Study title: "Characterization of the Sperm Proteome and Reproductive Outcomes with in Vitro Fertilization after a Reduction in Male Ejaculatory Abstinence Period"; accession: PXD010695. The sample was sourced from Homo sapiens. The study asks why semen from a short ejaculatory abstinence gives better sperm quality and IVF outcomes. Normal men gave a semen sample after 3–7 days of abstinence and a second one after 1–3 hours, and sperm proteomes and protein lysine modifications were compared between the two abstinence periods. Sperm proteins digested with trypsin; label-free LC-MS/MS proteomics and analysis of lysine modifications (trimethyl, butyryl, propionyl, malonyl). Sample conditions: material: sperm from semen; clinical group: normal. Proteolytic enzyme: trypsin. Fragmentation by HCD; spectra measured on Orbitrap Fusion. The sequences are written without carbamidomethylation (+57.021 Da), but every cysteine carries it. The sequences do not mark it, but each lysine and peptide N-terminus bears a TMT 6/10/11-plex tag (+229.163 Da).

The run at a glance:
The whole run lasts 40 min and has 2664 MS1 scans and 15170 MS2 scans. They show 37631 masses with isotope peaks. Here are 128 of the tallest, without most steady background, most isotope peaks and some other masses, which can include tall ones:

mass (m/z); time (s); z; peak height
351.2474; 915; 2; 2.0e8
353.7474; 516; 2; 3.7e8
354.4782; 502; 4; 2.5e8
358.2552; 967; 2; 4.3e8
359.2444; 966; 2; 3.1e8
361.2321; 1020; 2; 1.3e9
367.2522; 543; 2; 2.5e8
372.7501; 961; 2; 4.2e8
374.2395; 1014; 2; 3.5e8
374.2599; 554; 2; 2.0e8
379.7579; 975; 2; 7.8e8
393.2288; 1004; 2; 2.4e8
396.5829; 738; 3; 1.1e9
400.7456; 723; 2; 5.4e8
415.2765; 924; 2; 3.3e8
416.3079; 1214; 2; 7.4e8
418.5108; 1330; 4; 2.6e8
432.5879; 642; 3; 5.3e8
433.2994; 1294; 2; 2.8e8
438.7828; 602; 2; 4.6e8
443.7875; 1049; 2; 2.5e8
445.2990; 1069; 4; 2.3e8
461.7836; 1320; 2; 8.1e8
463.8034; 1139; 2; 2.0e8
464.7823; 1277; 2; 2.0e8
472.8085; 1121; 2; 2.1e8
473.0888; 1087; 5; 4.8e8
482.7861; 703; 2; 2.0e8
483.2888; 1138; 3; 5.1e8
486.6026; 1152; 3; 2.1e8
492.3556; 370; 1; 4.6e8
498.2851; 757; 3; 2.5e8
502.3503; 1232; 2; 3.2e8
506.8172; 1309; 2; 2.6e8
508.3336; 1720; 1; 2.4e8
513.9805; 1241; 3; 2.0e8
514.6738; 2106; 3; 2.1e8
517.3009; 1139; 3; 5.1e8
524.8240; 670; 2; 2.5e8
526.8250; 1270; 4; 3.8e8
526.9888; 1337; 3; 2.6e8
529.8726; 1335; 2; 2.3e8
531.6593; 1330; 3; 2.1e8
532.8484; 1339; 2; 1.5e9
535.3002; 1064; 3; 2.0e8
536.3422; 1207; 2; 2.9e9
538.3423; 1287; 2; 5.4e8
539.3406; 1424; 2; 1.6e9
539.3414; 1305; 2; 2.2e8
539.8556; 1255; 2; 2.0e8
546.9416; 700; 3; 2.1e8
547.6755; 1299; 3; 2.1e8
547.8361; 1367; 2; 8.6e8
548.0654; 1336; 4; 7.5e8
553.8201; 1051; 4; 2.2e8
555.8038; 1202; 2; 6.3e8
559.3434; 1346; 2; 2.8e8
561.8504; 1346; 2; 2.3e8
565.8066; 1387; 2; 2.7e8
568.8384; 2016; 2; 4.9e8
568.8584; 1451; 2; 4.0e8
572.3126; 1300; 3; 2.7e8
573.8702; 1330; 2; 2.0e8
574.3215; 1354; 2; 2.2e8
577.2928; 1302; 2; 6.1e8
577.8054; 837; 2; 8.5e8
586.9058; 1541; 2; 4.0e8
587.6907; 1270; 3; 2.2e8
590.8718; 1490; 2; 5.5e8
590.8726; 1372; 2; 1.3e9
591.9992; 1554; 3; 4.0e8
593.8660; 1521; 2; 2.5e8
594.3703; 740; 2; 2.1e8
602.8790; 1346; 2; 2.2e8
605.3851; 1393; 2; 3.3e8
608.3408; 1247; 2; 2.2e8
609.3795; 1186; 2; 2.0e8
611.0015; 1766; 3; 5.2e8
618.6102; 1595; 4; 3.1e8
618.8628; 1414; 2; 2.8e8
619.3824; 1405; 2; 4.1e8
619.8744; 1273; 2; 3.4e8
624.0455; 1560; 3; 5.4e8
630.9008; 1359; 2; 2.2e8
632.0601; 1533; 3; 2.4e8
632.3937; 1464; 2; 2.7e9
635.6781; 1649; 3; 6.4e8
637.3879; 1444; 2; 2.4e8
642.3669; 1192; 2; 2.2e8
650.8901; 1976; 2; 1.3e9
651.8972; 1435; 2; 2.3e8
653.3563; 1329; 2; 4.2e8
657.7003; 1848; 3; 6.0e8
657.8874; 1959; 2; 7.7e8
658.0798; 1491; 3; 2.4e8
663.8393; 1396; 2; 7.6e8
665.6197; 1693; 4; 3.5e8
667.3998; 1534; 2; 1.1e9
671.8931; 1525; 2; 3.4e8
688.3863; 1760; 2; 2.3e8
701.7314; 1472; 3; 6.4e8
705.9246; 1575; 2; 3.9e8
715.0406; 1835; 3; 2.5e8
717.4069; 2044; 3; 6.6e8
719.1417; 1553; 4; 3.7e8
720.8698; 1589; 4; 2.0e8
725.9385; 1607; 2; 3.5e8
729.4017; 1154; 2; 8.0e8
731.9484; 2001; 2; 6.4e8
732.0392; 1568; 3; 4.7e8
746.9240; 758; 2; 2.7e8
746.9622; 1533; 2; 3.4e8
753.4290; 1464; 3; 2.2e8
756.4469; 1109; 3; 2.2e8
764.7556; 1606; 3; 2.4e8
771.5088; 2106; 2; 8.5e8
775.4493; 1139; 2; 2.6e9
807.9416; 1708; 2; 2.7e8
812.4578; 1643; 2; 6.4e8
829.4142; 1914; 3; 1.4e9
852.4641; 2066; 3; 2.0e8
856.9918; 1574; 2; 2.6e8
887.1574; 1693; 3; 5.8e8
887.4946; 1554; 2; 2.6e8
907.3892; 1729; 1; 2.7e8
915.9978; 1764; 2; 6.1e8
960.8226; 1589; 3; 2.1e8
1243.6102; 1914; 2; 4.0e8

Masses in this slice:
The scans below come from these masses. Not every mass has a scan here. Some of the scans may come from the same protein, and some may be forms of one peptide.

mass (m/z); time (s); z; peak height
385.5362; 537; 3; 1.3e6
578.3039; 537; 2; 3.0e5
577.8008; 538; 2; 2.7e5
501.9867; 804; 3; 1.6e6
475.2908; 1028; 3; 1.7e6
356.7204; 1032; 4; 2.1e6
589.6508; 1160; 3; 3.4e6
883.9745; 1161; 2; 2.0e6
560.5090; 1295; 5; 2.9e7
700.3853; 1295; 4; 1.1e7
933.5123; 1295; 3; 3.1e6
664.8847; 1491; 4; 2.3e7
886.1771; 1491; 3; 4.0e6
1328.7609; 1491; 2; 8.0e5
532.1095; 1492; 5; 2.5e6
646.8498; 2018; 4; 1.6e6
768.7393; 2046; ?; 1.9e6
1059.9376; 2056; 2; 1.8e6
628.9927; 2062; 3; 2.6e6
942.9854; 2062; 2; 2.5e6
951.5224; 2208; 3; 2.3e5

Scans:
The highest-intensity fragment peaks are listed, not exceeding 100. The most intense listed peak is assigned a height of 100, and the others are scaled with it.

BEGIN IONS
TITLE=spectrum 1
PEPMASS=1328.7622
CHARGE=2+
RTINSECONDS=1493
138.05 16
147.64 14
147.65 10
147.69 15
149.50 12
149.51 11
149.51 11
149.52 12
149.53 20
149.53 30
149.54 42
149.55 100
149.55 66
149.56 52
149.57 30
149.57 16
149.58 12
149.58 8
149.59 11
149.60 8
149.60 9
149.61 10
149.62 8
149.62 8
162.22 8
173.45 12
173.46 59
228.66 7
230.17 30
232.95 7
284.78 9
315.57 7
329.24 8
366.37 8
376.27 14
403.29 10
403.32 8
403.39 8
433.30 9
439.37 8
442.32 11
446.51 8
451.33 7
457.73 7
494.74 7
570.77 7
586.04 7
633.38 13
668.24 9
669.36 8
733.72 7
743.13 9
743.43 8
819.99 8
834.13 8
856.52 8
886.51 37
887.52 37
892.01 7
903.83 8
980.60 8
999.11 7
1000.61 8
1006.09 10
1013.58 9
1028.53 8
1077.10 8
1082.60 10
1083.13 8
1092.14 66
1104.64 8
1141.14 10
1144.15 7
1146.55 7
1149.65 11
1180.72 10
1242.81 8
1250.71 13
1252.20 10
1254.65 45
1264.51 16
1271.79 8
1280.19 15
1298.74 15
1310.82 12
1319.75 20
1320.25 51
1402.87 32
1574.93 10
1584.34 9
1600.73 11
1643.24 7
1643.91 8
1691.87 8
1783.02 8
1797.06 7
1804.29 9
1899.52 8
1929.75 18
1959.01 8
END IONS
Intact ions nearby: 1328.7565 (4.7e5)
Candidates:
#1 EDLRLPEGDLGKEIEQK, probability 99%
From: Eukaryotic translation initiation factor 5A-1 (EIF5A, P63241) (or a close relative)
Assignments: intact tag (230.17), y1+ (376.27), y3+ (633.38), b4+ (743.43), b5+ (856.52), y12-H2O++ (892.01), b15++ (1077.10), b7+ (1082.60), y15-H2O++ (1083.13), y15++ (1092.14), b16++ (1141.14), y16++ (1149.65), b9+ (1254.65), y7-H2O+ (1271.79), p-H2O++ (1319.75), p-NH3++ (1320.25), y8+ (1402.87), y10+ (1574.93), y12-H2O+ (1783.02)

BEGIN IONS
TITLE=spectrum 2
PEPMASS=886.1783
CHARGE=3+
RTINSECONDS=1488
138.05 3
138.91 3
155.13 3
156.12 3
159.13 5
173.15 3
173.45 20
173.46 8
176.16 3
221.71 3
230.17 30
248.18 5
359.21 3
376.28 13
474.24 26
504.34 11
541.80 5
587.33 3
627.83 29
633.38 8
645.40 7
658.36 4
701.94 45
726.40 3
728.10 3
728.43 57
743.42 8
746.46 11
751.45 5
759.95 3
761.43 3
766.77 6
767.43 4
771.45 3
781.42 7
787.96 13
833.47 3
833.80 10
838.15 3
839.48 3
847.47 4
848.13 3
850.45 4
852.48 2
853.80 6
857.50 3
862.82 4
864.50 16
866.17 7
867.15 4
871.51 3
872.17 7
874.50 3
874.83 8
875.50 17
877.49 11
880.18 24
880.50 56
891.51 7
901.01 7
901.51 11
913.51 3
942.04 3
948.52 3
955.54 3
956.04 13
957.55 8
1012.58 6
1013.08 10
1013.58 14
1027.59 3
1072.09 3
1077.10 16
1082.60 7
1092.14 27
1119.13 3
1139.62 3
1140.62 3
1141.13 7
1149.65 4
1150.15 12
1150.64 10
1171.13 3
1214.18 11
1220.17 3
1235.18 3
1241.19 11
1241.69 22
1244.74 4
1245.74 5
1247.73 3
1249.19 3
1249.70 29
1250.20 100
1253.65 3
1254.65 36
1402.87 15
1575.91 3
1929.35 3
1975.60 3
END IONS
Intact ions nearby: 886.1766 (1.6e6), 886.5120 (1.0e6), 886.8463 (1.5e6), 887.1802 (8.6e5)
Same neutral mass as scan 1, in a different charge state and at about the same time. Shared peaks include scan 1's b9+, b15++, b16++, y1+, y3+, y8+, y15++ and y16++.
Candidates:
#1 EDLRLPEGDLGKEIEQK, probability 99%
From: Eukaryotic translation initiation factor 5A-1 (EIF5A, P63241) (or a close relative)
Assignments: intact tag (230.17), b1+ (359.21), y1+ (376.28), b2+ (474.24), y2+ (504.34), b7++ (541.80), b3+ (587.33), b9++ (627.83), y3+ (633.38), y7++ (645.40), y8++ (701.94), b4-NH3+ (726.40), y15+++ (728.43), b4+ (743.42), y4+ (746.46), y16+++ (766.77), y10++ (787.96), b5-NH3+ (839.48), y11++ (852.48), y5-H2O+ (857.50), y5+ (875.50), p-H2O+++ (880.18), p-NH3+++ (880.50), b12++ (891.51), y12++ (901.01), y12++ isotope (901.51), b13++ (956.04), y13++ (957.55), b14++ (1012.58), b14++ isotope (1013.08), b14++ 2nd isotope (1013.58), b15++ (1077.10), b7+ (1082.60), y15++ (1092.14), b8+ (1139.62), b8+ isotope (1140.62), b16++ (1141.13), y16++ (1149.65), b9+ (1254.65), y8+ (1402.87)

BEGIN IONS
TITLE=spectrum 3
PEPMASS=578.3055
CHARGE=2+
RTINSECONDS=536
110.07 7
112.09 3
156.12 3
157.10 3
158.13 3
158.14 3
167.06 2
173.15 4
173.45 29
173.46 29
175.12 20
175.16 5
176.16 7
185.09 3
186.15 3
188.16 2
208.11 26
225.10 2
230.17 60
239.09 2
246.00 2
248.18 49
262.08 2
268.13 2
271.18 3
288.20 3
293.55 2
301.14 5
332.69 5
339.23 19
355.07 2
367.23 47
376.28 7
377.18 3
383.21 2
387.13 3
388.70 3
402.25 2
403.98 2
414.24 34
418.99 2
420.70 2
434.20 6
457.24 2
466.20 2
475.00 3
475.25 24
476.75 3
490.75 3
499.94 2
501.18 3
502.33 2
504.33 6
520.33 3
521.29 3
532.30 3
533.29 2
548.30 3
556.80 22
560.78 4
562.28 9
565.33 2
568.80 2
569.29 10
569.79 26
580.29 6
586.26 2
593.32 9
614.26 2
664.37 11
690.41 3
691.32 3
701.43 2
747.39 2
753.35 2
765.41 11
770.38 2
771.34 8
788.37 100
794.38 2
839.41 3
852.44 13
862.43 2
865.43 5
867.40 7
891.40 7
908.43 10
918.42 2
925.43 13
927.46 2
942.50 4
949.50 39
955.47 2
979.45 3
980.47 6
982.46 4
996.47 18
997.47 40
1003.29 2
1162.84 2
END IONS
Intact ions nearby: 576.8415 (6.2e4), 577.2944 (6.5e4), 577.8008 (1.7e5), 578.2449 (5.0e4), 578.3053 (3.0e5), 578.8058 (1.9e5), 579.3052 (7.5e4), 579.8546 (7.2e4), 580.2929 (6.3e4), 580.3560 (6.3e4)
Candidates:
#1 HPECNLR picked at isotope +1, probability 99%
From: NACHT, LRR and PYD domains-containing protein 2 (NLRP2, Q9NX02)
Assignments: immonium H (110.07), immonium R-NH3 (112.09), y1+ (175.12), intact tag (230.17), y2-NH3+ (271.18), y2+ (288.20), a1+ (339.23), b1+ (367.23), b4++ (377.18), int(PEC) (387.13), y3+ (402.25), b5++ (434.20), b6++ (490.75), int(PECN) (501.18), y4+ (562.28), a3+ (565.33), p-H2O++ (568.80), p-NH3++ (569.29), p-NH3++ isotope (569.79), b3+ (593.32), int(PECNL) (614.26), y5+ (691.32), b4+ (753.35), y6-NH3+ (771.34), y6+ (788.37), b5+ (867.40)

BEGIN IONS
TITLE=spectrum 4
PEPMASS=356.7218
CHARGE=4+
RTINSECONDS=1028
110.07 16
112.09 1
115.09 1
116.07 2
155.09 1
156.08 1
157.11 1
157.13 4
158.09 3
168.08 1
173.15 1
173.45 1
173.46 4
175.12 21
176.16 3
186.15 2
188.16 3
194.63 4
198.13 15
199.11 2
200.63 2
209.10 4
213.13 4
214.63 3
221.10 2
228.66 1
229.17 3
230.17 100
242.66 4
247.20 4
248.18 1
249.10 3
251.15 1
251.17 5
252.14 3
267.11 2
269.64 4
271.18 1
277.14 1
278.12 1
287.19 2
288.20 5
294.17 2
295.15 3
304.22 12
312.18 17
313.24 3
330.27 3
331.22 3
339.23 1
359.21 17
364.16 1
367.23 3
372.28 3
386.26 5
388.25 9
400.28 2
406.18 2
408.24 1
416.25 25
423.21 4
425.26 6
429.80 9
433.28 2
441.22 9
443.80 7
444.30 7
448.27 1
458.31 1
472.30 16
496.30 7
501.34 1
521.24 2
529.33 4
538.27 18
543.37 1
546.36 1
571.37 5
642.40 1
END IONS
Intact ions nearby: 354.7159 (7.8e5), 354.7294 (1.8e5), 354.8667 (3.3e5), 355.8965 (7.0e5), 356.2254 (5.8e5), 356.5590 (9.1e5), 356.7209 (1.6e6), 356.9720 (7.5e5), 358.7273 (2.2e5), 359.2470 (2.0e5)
Candidates:
#1 WLKPEHR, probability 99%
From: Aldehyde dehydrogenase family 16 member A1 (ALDH16A1, Q8IZ83)
Assignments: immonium H (110.07), immonium R-NH3 (112.09), y1-H2O+ (157.11), y1-NH3+ (158.09), y1+ (175.12), intact tag (230.17), y4++ (269.64), y2-H2O+ (294.17), y2-NH3+ (295.15), y2+ (312.18), int(PEH) (364.16), a1+ (388.25), b1+ (416.25), y3-H2O+ (423.21), y3+ (441.22), b3++ (443.80), b3++ isotope (444.30), y5++ (448.27), y6-NH3++ (496.30), a2+ (501.34), y4-NH3+ (521.24), b2+ (529.33), y4+ (538.27)

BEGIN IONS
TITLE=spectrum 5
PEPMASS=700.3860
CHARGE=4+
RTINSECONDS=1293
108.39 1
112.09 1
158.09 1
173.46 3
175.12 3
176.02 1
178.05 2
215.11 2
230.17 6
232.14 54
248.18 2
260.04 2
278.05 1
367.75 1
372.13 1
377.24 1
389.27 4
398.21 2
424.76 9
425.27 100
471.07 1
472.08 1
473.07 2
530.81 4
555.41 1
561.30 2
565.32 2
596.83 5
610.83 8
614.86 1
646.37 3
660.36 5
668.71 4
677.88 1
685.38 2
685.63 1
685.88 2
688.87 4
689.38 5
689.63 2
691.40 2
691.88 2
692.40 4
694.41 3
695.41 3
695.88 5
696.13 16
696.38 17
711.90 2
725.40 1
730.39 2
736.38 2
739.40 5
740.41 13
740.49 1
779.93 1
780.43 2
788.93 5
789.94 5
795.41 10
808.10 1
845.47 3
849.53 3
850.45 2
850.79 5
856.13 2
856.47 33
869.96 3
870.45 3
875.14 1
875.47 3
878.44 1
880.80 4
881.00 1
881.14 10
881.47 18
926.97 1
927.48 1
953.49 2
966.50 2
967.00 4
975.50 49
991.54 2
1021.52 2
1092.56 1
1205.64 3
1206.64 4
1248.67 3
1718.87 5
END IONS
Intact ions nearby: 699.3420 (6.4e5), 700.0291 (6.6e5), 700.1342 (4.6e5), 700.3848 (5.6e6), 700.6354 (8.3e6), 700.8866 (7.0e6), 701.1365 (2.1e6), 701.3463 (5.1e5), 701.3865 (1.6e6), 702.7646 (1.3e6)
Candidates:
#1 FKDPNCVGTVLASRPHTLDGR, probability 99%
From: DAZ-associated protein 1 (DAZAP1, Q96EP5)
Assignments: immonium R-NH3 (112.09), y1-NH3+ (158.09), y1+ (175.12), y2-NH3+ (215.11), intact tag (230.17), y2+ (232.14), b2++ (367.75), int(PNC) (372.13), b1+ (377.24), y7++ (398.21), b3++ (425.27), b5++ (530.81), y5+ (561.30), b6++ (610.83), b7++ (660.36), b14+++ (668.71), b8++ (688.87), b8++ isotope (689.38), p-H2O++++ (695.88), p-NH3++++ (696.13), p-NH3++++ isotope (696.38), y13++ (711.90), b9-H2O++ (730.39), b9++ (739.40), y14++ (740.41), b10-H2O++ (779.93), b17+++ (780.43), b10++ (788.93), y15++ (789.94), y7+ (795.41), y20+++ (808.10), b11++ (845.47), b3+ (849.53), b19+++ (856.47), y16++ (869.96), y16++ isotope (870.45), b20+++ (875.47), b12++ (881.00), y17++ (926.97), y17++ isotope (927.48), y18-H2O++ (966.50), y18-NH3++ (967.00), y18++ (975.50), y9-NH3+ (1021.52), y10-NH3+ (1092.56), y11-NH3+ (1205.64), y11-NH3+ isotope (1206.64)

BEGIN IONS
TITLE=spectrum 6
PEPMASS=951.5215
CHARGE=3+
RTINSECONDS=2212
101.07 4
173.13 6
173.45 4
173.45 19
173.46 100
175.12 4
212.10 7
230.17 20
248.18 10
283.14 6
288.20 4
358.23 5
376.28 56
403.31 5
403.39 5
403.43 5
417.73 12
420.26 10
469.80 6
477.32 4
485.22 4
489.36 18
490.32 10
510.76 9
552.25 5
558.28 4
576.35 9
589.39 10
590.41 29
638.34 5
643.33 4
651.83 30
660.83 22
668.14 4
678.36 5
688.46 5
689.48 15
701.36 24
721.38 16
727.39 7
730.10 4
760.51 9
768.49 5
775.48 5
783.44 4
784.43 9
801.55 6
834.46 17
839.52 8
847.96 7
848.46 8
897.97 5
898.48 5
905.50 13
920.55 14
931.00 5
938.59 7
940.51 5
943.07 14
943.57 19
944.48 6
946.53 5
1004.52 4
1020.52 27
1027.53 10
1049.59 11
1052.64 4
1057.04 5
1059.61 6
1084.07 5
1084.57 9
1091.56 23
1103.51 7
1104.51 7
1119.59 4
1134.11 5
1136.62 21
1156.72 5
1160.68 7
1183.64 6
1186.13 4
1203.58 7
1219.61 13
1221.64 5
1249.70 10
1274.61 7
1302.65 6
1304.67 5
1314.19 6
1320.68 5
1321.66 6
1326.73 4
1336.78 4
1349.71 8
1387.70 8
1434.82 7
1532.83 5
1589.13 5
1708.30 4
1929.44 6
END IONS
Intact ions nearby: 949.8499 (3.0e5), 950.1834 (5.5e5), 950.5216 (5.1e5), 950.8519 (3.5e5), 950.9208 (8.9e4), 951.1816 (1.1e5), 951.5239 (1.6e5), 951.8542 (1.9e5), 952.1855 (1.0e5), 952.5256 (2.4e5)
Candidates:
#1 QTFDLADAQTVLALSECAVTLK, probability 99%
From: Exportin-T (XPOT, O43592)
Assignments: immonium Q (101.07), intact tag (230.17), b1+ (358.23), y1+ (376.28), y2+ (489.36), y3+ (590.41), y4+ (689.48), b4+ (721.38), y5+ (760.51), b5+ (834.46), b6+ (905.50), y6+ (920.55), b7+ (1020.52), y7+ (1049.59), b8+ (1091.56), y8-NH3+ (1119.59), y8+ (1136.62), b9+ (1219.61), y9+ (1249.70), b10-H2O+ (1302.65), b12+ (1532.83)

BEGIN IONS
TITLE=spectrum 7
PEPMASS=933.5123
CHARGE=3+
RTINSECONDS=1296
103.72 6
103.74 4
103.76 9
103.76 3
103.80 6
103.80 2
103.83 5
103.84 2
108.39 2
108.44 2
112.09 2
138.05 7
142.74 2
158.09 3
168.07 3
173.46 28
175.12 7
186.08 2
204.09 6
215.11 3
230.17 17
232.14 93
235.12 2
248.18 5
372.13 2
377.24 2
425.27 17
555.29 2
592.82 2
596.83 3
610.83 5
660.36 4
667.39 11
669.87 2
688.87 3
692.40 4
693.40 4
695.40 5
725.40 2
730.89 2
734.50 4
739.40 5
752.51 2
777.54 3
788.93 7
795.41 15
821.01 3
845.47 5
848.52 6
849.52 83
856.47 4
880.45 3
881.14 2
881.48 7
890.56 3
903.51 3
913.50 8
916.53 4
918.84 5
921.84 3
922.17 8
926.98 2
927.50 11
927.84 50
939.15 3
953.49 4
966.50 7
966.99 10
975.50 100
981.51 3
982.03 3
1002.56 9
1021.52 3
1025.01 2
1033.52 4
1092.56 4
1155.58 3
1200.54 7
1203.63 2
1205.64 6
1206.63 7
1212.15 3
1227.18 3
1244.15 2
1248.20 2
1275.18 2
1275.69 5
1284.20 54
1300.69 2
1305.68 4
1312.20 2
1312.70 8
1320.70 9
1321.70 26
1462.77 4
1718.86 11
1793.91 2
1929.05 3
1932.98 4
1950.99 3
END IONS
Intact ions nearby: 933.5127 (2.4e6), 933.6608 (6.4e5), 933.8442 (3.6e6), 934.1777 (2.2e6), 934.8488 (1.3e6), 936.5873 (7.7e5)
The same neutral mass as scan 5, in a different charge state and at about the same time. Shared peaks include that scan's b9++, b10++, b11++, y1+, y2+, y7+, y17++ and y18++.
Candidates:
#1 FKDPNCVGTVLASRPHTLDGR, probability 99%
From: DAZ-associated protein 1 (DAZAP1, Q96EP5)
Assignments: immonium R-NH3 (112.09), y1-NH3+ (158.09), y1+ (175.12), y2-NH3+ (215.11), intact tag (230.17), y2+ (232.14), int(PH) (235.12), int(PNC) (372.13), b1+ (377.24), b3++ (425.27), y10++ (555.29), b6++ (610.83), b7++ (660.36), b8++ (688.87), b2+ (734.50), b9++ (739.40), b10++ (788.93), y7+ (795.41), b11++ (845.47), b3+ (849.52), y17++ (926.98), p-H2O+++ (927.50), p-NH3+++ (927.84), y18-H2O++ (966.50), y18-NH3++ (966.99), y18++ (975.50), b14++ (1002.56), y9-NH3+ (1021.52), y10-NH3+ (1092.56), b6-NH3+ (1203.63), y11-NH3+ (1205.64), y11-NH3+ isotope (1206.63), b19-H2O++ (1275.18), b19-NH3++ (1275.69), b19++ (1284.20), b20++ (1312.70), y14-NH3+ (1462.77), y18-NH3+ (1932.98)

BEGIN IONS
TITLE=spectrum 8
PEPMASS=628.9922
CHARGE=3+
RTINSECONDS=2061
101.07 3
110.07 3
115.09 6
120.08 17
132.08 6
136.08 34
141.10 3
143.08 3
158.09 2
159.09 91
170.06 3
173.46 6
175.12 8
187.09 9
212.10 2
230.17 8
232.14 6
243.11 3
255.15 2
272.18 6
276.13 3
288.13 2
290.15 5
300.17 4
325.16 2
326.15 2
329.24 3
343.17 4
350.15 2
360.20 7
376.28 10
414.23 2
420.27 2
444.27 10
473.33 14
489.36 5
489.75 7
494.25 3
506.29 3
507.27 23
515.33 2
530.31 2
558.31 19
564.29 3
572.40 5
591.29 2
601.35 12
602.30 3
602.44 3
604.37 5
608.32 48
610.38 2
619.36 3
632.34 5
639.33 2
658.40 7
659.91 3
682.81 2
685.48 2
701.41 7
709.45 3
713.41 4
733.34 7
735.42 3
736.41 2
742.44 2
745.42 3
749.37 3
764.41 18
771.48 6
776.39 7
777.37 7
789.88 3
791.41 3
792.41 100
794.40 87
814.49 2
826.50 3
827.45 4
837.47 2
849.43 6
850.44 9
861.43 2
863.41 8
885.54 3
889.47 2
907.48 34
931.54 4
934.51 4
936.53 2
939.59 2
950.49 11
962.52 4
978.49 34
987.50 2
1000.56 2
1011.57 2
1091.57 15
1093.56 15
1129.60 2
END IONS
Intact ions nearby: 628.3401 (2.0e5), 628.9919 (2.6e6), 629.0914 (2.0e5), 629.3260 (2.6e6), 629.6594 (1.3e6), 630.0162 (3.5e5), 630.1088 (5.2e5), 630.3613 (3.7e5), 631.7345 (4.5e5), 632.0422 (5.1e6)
Candidates:
#1 VDNAYWLWTFQGR, probability 99%
From: Eukaryotic translation initiation factor 3 subunit B (EIF3B, P55884)
Assignments: immonium Q (101.07), immonium F (120.08), immonium Y (136.08), y1-NH3+ (158.09), immonium W (159.09), y1+ (175.12), intact tag (230.17), y2+ (232.14), int(WL-CO) (272.18), int(FQ) (276.13), int(WT) (288.13), int(WL) (300.17), b1+ (329.24), y3-NH3+ (343.17), int(YW) (350.15), y3+ (360.20), b2+ (444.27), y4+ (507.27), a3+ (530.31), b3+ (558.31), y5-NH3+ (591.29), y5+ (608.32), a5+ (764.41), y6-H2O+ (776.39), y6-NH3+ (777.37), b5+ (792.41), y6+ (794.40), y7-H2O+ (889.47), y7+ (907.48), a6+ (950.49), b6+ (978.49), b7+ (1091.57), y8+ (1093.56)
Further peaks fit a co-eluting peptide: LVTDLPNVQEEIVNIHNALR [z=4] - b4+ (658.40), b5+ (771.48), y7+ (837.47), y8+ (936.53)

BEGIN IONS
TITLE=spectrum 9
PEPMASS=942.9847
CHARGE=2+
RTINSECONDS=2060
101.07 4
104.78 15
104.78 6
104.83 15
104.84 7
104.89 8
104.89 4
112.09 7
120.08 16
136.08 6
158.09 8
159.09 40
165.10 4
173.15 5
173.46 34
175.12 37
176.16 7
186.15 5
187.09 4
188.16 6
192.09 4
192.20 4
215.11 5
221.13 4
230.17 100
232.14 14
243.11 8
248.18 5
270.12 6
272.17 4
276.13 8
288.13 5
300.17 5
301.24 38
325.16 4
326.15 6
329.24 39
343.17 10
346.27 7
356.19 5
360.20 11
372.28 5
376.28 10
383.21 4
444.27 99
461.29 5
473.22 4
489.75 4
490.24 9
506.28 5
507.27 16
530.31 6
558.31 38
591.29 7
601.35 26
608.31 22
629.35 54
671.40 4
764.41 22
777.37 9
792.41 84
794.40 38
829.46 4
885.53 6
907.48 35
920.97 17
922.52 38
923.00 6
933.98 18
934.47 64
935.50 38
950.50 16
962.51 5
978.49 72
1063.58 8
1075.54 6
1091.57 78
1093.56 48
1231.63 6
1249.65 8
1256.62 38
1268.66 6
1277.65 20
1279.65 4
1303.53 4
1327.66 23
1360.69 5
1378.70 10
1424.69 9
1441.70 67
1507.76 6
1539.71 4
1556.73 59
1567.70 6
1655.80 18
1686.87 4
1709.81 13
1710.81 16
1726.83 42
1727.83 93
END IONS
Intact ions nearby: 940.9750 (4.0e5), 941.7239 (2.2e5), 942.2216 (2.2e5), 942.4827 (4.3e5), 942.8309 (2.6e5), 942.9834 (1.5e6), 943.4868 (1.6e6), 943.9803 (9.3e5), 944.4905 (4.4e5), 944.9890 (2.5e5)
Same neutral mass as scan 8, at another charge and at about the same time. Shared peaks include that scan's y1+, y2+, y3+, y4+, y5+, y6+, y7+ and y8+.
Candidates:
#1 VDNAYWLWTFQGR, probability 99%
From: Eukaryotic translation initiation factor 3 subunit B (EIF3B, P55884)
Assignments: immonium Q (101.07), immonium R-NH3 (112.09), immonium F (120.08), immonium Y (136.08), y1-NH3+ (158.09), immonium W (159.09), y1+ (175.12), y2-NH3+ (215.11), intact tag (230.17), y2+ (232.14), int(WT-H2O) (270.12), int(WL-CO) (272.17), int(FQ) (276.13), int(WT) (288.13), int(WL) (300.17), a1+ (301.24), b1+ (329.24), y3-NH3+ (343.17), y3+ (360.20), b2+ (444.27), y4-NH3+ (490.24), y4+ (507.27), a3+ (530.31), b3+ (558.31), y5-NH3+ (591.29), a4+ (601.35), y5+ (608.31), b4+ (629.35), a5+ (764.41), y6-NH3+ (777.37), b5+ (792.41), y6+ (794.40), y7+ (907.48), p-H2O++ (933.98), p-NH3++ (934.47), a6+ (950.50), b6+ (978.49), a7+ (1063.58), y8-H2O+ (1075.54), b7+ (1091.57), y8+ (1093.56), a8+ (1249.65), y9+ (1256.62), b8+ (1277.65), y10+ (1327.66), b9-H2O+ (1360.69), b9+ (1378.70), y11-NH3+ (1424.69), y11+ (1441.70), b10-H2O+ (1507.76), y12-NH3+ (1539.71), y12+ (1556.73)

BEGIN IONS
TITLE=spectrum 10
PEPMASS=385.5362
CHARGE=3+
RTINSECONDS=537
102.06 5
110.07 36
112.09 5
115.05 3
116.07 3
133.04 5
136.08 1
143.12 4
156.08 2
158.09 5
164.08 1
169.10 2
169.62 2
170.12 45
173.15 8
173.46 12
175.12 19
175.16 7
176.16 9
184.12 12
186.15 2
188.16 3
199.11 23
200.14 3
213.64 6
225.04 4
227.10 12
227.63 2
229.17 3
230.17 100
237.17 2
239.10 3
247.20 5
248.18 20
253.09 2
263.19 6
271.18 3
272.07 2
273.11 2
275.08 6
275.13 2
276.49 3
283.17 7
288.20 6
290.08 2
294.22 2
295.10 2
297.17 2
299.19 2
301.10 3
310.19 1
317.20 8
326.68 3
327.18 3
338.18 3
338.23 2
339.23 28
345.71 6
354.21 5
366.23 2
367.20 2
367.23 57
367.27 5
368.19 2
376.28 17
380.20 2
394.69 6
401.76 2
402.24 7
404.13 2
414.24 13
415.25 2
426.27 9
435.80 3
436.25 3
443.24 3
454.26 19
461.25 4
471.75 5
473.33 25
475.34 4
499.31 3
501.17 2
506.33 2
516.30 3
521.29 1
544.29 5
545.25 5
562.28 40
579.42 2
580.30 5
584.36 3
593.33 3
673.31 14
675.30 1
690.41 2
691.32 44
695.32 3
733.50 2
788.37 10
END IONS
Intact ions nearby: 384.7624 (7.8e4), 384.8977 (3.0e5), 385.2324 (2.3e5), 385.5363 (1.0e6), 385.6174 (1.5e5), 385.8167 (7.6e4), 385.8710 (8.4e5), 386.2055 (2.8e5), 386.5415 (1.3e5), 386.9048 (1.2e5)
Candidates:
#1 HPECNLR, probability 99%
From: NACHT, LRR and PYD domains-containing protein 2 (NLRP2, Q9NX02)
Assignments: immonium E (102.06), immonium H (110.07), immonium R-NH3 (112.09), immonium C(cam) (133.04), y1-NH3+ (158.09), y1+ (175.12), b1++ (184.12), intact tag (230.17), y2-NH3+ (271.18), y2+ (288.20), b3++ (297.17), a1+ (339.23), b1+ (367.23), y6++ (394.69), y3+ (402.24), int(ECN) (404.13), int(PECN) (501.17), y4-NH3+ (545.25), y4+ (562.28), b3+ (593.33), y5-H2O+ (673.31), y5+ (691.32), y6+ (788.37)

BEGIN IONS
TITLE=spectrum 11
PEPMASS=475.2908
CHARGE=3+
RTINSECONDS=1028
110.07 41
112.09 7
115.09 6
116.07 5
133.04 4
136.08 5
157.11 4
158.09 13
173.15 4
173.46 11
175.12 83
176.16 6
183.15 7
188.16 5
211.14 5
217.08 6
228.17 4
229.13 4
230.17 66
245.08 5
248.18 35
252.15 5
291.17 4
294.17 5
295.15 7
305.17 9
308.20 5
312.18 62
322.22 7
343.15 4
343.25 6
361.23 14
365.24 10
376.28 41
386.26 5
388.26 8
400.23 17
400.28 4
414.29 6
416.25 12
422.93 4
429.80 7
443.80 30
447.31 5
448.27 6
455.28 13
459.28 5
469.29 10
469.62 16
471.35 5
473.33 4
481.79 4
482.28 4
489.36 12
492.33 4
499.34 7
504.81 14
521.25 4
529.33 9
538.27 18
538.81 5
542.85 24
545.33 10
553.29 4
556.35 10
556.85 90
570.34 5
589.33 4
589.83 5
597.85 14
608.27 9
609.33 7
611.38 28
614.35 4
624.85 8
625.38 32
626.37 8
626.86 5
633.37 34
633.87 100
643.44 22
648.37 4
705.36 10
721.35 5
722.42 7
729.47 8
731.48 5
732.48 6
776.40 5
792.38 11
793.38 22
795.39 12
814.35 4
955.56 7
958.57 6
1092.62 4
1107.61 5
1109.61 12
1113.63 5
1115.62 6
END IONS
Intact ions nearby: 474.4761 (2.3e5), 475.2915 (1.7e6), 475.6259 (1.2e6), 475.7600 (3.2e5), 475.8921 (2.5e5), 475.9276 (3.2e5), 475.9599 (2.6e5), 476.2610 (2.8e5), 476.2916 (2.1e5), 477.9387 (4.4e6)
The same neutral mass as scan 4, in a different charge state and at about the same time. Recurring here: scan 4's b1+, b2+, b3++, y1+, y2+, y4+ and y5++.
Candidates:
#1 WLKPEHR, probability 99%
From: Aldehyde dehydrogenase family 16 member A1 (ALDH16A1, Q8IZ83)
Assignments: immonium H (110.07), immonium R-NH3 (112.09), y1-H2O+ (157.11), y1-NH3+ (158.09), y1+ (175.12), intact tag (230.17), y2-H2O+ (294.17), y2-NH3+ (295.15), y2+ (312.18), a1+ (388.26), b1+ (416.25), b3++ (443.80), y5++ (448.27), p-H2O+++ (469.29), p-NH3+++ (469.62), b4++ (492.33), y6++ (504.81), y4-NH3+ (521.25), b2+ (529.33), y4+ (538.27), b5++ (556.85), b6++ (625.38)

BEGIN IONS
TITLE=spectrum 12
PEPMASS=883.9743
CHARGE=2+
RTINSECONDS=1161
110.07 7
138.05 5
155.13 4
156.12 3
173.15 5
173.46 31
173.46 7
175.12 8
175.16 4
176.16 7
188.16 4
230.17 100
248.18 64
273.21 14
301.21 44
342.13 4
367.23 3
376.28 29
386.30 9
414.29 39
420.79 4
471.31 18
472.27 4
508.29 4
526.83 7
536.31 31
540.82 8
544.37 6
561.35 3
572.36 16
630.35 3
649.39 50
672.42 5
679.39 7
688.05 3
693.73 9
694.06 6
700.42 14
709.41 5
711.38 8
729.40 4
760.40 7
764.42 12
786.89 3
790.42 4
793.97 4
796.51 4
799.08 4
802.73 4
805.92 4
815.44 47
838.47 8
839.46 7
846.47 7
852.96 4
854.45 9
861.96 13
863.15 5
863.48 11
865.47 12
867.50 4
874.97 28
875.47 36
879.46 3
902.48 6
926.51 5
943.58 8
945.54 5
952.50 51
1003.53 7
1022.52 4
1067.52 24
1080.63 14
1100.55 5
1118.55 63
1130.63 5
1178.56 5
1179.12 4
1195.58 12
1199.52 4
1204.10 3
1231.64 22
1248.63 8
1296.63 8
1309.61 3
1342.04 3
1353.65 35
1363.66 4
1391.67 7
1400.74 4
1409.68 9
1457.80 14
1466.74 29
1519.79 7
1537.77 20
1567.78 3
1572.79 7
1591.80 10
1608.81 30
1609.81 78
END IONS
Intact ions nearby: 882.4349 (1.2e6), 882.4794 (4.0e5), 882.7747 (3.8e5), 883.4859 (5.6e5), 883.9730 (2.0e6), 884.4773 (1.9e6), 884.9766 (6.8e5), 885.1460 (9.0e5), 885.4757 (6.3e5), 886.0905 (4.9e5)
Candidates:
#1 ALGTQDSTDICK, probability 99%
From: Sorting nexin-6 (SNX6, Q9UNH7)
Assignments: intact tag (230.17), a1+ (273.21), b1+ (301.21), y1+ (376.28), a2+ (386.30), b2+ (414.29), b3+ (471.31), y2+ (536.31), a4+ (544.37), b4+ (572.36), y3+ (649.39), a5+ (672.42), b5+ (700.42), y4+ (764.42), b6+ (815.44), y5+ (865.47), p-H2O++ (874.97), p-NH3++ (875.47), b7+ (902.48), y6+ (952.50), b8+ (1003.53), y7+ (1067.52), b9-H2O+ (1100.55), b9+ (1118.55), y8-NH3+ (1178.56), y8+ (1195.58), b10+ (1231.64), y9+ (1296.63), y10+ (1353.65), b11+ (1391.67), y11+ (1466.74)

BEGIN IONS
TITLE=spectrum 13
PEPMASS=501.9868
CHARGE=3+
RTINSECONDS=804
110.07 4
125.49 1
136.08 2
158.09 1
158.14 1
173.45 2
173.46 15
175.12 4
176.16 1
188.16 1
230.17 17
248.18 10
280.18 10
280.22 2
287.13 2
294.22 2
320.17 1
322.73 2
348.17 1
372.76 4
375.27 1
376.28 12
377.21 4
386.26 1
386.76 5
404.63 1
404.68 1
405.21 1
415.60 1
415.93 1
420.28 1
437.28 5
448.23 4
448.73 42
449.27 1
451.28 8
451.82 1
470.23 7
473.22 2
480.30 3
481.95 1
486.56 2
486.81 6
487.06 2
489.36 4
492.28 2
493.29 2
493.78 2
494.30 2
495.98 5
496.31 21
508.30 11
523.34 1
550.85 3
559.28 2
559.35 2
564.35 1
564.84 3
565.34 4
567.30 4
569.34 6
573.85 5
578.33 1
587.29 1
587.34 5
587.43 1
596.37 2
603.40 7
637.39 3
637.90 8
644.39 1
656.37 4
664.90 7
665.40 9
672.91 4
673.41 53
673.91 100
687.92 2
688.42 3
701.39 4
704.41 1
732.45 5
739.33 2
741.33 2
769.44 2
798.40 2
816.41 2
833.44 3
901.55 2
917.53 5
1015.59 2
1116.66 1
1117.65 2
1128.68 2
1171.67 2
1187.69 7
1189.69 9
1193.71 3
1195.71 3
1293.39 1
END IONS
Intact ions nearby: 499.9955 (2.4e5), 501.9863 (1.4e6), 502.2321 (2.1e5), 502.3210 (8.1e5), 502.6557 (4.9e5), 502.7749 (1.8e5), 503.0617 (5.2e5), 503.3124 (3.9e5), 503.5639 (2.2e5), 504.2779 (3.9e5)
Candidates:
#1 KGQENLK, probability 99%
From: Striatin-3 (STRN3, Q13033) (or a close relative)
Assignments: intact tag (230.17), b1++ (294.22), b2++ (322.73), y1+ (376.28), b3++ (386.76), b4++ (451.28), y2+ (489.36), p-H2O+++ (495.98), p-NH3+++ (496.31), b5++ (508.30), b6++ (564.84), b6++ isotope (565.34), b1+ (587.43), y3+ (603.40), y4+ (732.45), b4+ (901.55), y6+ (917.53), b5+ (1015.59), b6+ (1128.68)

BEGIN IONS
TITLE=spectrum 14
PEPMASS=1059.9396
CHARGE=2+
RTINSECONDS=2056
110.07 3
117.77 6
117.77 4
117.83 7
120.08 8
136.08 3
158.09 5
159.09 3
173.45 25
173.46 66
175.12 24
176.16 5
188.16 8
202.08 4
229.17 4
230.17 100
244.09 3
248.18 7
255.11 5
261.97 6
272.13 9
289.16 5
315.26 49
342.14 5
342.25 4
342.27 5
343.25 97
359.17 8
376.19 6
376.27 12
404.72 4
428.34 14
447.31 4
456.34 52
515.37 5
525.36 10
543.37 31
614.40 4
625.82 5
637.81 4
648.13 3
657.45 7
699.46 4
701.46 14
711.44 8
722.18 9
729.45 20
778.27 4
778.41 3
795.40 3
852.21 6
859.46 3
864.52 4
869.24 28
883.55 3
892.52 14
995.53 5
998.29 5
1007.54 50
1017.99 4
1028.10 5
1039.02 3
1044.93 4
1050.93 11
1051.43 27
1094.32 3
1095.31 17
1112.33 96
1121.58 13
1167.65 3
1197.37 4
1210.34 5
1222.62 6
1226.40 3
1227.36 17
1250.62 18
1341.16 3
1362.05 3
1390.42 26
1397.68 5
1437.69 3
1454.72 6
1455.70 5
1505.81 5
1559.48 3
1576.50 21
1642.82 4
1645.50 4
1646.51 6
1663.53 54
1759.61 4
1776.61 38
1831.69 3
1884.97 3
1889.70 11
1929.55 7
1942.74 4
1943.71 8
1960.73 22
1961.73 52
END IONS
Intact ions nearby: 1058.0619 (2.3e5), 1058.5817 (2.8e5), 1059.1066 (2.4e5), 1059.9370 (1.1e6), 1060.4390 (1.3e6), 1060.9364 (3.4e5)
Candidates: no peptide assigned

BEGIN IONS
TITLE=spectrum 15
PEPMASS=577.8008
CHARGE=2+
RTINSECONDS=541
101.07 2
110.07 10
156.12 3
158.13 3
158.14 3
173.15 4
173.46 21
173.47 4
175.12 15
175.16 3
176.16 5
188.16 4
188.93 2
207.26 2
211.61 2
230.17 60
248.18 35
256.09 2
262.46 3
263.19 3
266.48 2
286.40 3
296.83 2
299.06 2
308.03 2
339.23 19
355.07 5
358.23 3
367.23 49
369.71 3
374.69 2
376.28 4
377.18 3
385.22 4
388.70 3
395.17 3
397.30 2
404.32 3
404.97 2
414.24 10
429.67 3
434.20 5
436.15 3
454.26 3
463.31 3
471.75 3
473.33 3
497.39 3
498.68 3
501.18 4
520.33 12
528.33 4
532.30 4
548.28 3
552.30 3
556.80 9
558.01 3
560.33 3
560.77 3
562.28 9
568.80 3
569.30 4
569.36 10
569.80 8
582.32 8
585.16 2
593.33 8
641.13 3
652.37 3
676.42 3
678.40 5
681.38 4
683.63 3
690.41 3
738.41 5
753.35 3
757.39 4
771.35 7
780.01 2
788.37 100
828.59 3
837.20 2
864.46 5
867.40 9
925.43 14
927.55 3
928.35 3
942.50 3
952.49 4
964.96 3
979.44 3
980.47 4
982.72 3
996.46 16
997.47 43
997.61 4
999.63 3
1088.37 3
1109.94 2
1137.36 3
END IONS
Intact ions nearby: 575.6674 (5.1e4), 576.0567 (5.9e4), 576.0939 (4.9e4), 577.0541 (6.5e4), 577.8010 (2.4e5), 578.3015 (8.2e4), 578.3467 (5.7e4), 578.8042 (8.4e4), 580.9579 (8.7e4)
The same neutral mass as scan 10, at another charge and at about the same time. Shared peaks include scan 10's b1+, b3+, y1+, y4+ and y6+.
Candidates:
#1 HPECNLR, probability 70%
From: NACHT, LRR and PYD domains-containing protein 2 (NLRP2, Q9NX02), if the peptide is right
Assignments: immonium H (110.07), y1+ (175.12), intact tag (230.17), a1+ (339.23), b1+ (367.23), b4++ (377.18), y3-NH3+ (385.22), b5++ (434.20), int(PECN) (501.18), y4+ (562.28), p-H2O++ (568.80), b3+ (593.33), b4+ (753.35), y6-NH3+ (771.35), y6+ (788.37), b5+ (867.40), a6+ (952.49), b6+ (980.47)

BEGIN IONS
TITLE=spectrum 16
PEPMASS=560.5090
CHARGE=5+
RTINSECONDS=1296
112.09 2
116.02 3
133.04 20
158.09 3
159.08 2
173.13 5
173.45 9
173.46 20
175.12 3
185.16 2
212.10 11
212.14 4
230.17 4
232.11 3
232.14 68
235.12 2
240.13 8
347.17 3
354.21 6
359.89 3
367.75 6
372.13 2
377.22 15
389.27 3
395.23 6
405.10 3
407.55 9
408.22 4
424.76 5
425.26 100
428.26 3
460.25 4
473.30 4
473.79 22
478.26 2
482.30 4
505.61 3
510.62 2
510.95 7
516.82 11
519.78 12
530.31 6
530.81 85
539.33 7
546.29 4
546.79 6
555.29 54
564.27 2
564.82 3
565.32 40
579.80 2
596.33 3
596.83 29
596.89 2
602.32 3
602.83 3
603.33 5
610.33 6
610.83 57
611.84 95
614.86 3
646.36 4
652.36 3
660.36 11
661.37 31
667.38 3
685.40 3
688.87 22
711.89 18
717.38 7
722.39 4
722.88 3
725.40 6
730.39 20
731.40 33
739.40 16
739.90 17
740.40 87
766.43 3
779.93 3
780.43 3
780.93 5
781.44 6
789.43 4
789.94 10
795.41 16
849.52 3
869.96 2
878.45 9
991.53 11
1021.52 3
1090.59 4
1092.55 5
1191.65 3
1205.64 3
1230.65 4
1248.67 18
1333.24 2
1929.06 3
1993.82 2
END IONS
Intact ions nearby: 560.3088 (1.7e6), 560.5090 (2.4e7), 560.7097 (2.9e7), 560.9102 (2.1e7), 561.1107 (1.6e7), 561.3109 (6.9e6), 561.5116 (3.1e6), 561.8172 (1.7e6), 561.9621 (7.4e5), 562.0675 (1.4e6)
Same neutral mass as scan 5, at another charge and at about the same time. Shared peaks include that scan's b17+++, y1+, y2+, y7+, y13++, y14++, y15++ and y16++.
Candidates:
#1 FKDPNCVGTVLASRPHTLDGR, probability 99%
From: DAZ-associated protein 1 (DAZAP1, Q96EP5)
Assignments: immonium R-NH3 (112.09), immonium C(cam) (133.04), y1-NH3+ (158.09), int(GT) (159.08), y1+ (175.12), int(PN) (212.10), intact tag (230.17), y2+ (232.14), int(PH) (235.12), y3+ (347.17), b2++ (367.75), int(PNC) (372.13), y11+++ (408.22), b3++ (425.26), int(LASR) (428.26), y4+ (460.25), int(KD) (473.30), b4++ (473.79), y9++ (519.78), b5++ (530.81), y10-H2O++ (546.29), y10-NH3++ (546.79), y10++ (555.29), int(PHTLD) (564.27), b6-NH3++ (602.32), y11-H2O++ (602.83), y11-NH3++ (603.33), b6++ (610.83), y11++ (611.84), y12-H2O++ (652.36), b7++ (660.36), y12++ (661.37), b8++ (688.87), y13++ (711.89), b9-H2O++ (730.39), y14-H2O++ (731.40), b9++ (739.40), b9++ isotope (739.90), y14++ (740.40), b10-H2O++ (779.93), b17+++ (780.43), y15-H2O++ (780.93), y15-H2O++ isotope (781.44), y15++ (789.94), y7+ (795.41), b3+ (849.52), y16++ (869.96), y9-NH3+ (1021.52), y10-NH3+ (1092.55), y11-NH3+ (1205.64)

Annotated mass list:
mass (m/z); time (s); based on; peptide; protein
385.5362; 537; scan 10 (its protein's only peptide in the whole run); HPECNLR; NLRP2 (rests on one peptide)
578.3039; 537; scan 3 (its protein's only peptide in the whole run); HPECNLR picked at isotope +1; NLRP2 (rests on one peptide)
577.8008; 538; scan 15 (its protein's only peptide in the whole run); HPECNLR (uncertain); NLRP2, if the peptide is right (rests on one peptide)
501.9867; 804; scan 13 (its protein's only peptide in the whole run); KGQENLK; STRN3 (or a close relative) (rests on one peptide)
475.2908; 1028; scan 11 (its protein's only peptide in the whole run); WLKPEHR; ALDH16A1 (rests on one peptide)
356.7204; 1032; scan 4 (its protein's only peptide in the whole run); WLKPEHR; ALDH16A1 (rests on one peptide)
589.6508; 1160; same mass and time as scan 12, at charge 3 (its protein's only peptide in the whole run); ALGTQDSTDICK; SNX6 (rests on one peptide)
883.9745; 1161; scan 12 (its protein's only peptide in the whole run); ALGTQDSTDICK; SNX6 (rests on one peptide)
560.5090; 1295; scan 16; FKDPNCVGTVLASRPHTLDGR; DAZAP1
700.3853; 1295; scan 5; FKDPNCVGTVLASRPHTLDGR; DAZAP1
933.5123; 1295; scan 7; FKDPNCVGTVLASRPHTLDGR; DAZAP1
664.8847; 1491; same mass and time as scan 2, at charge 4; EDLRLPEGDLGKEIEQK; EIF5A (or a close relative)
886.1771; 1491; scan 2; EDLRLPEGDLGKEIEQK; EIF5A (or a close relative)
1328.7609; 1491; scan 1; EDLRLPEGDLGKEIEQK; EIF5A (or a close relative)
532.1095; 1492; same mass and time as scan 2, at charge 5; EDLRLPEGDLGKEIEQK; EIF5A (or a close relative)
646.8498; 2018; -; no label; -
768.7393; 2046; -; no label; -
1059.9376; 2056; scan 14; no label; -
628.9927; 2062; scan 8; VDNAYWLWTFQGR; EIF3B
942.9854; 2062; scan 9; VDNAYWLWTFQGR; EIF3B
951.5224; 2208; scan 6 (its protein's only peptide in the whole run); QTFDLADAQTVLALSECAVTLK; XPOT (rests on one peptide)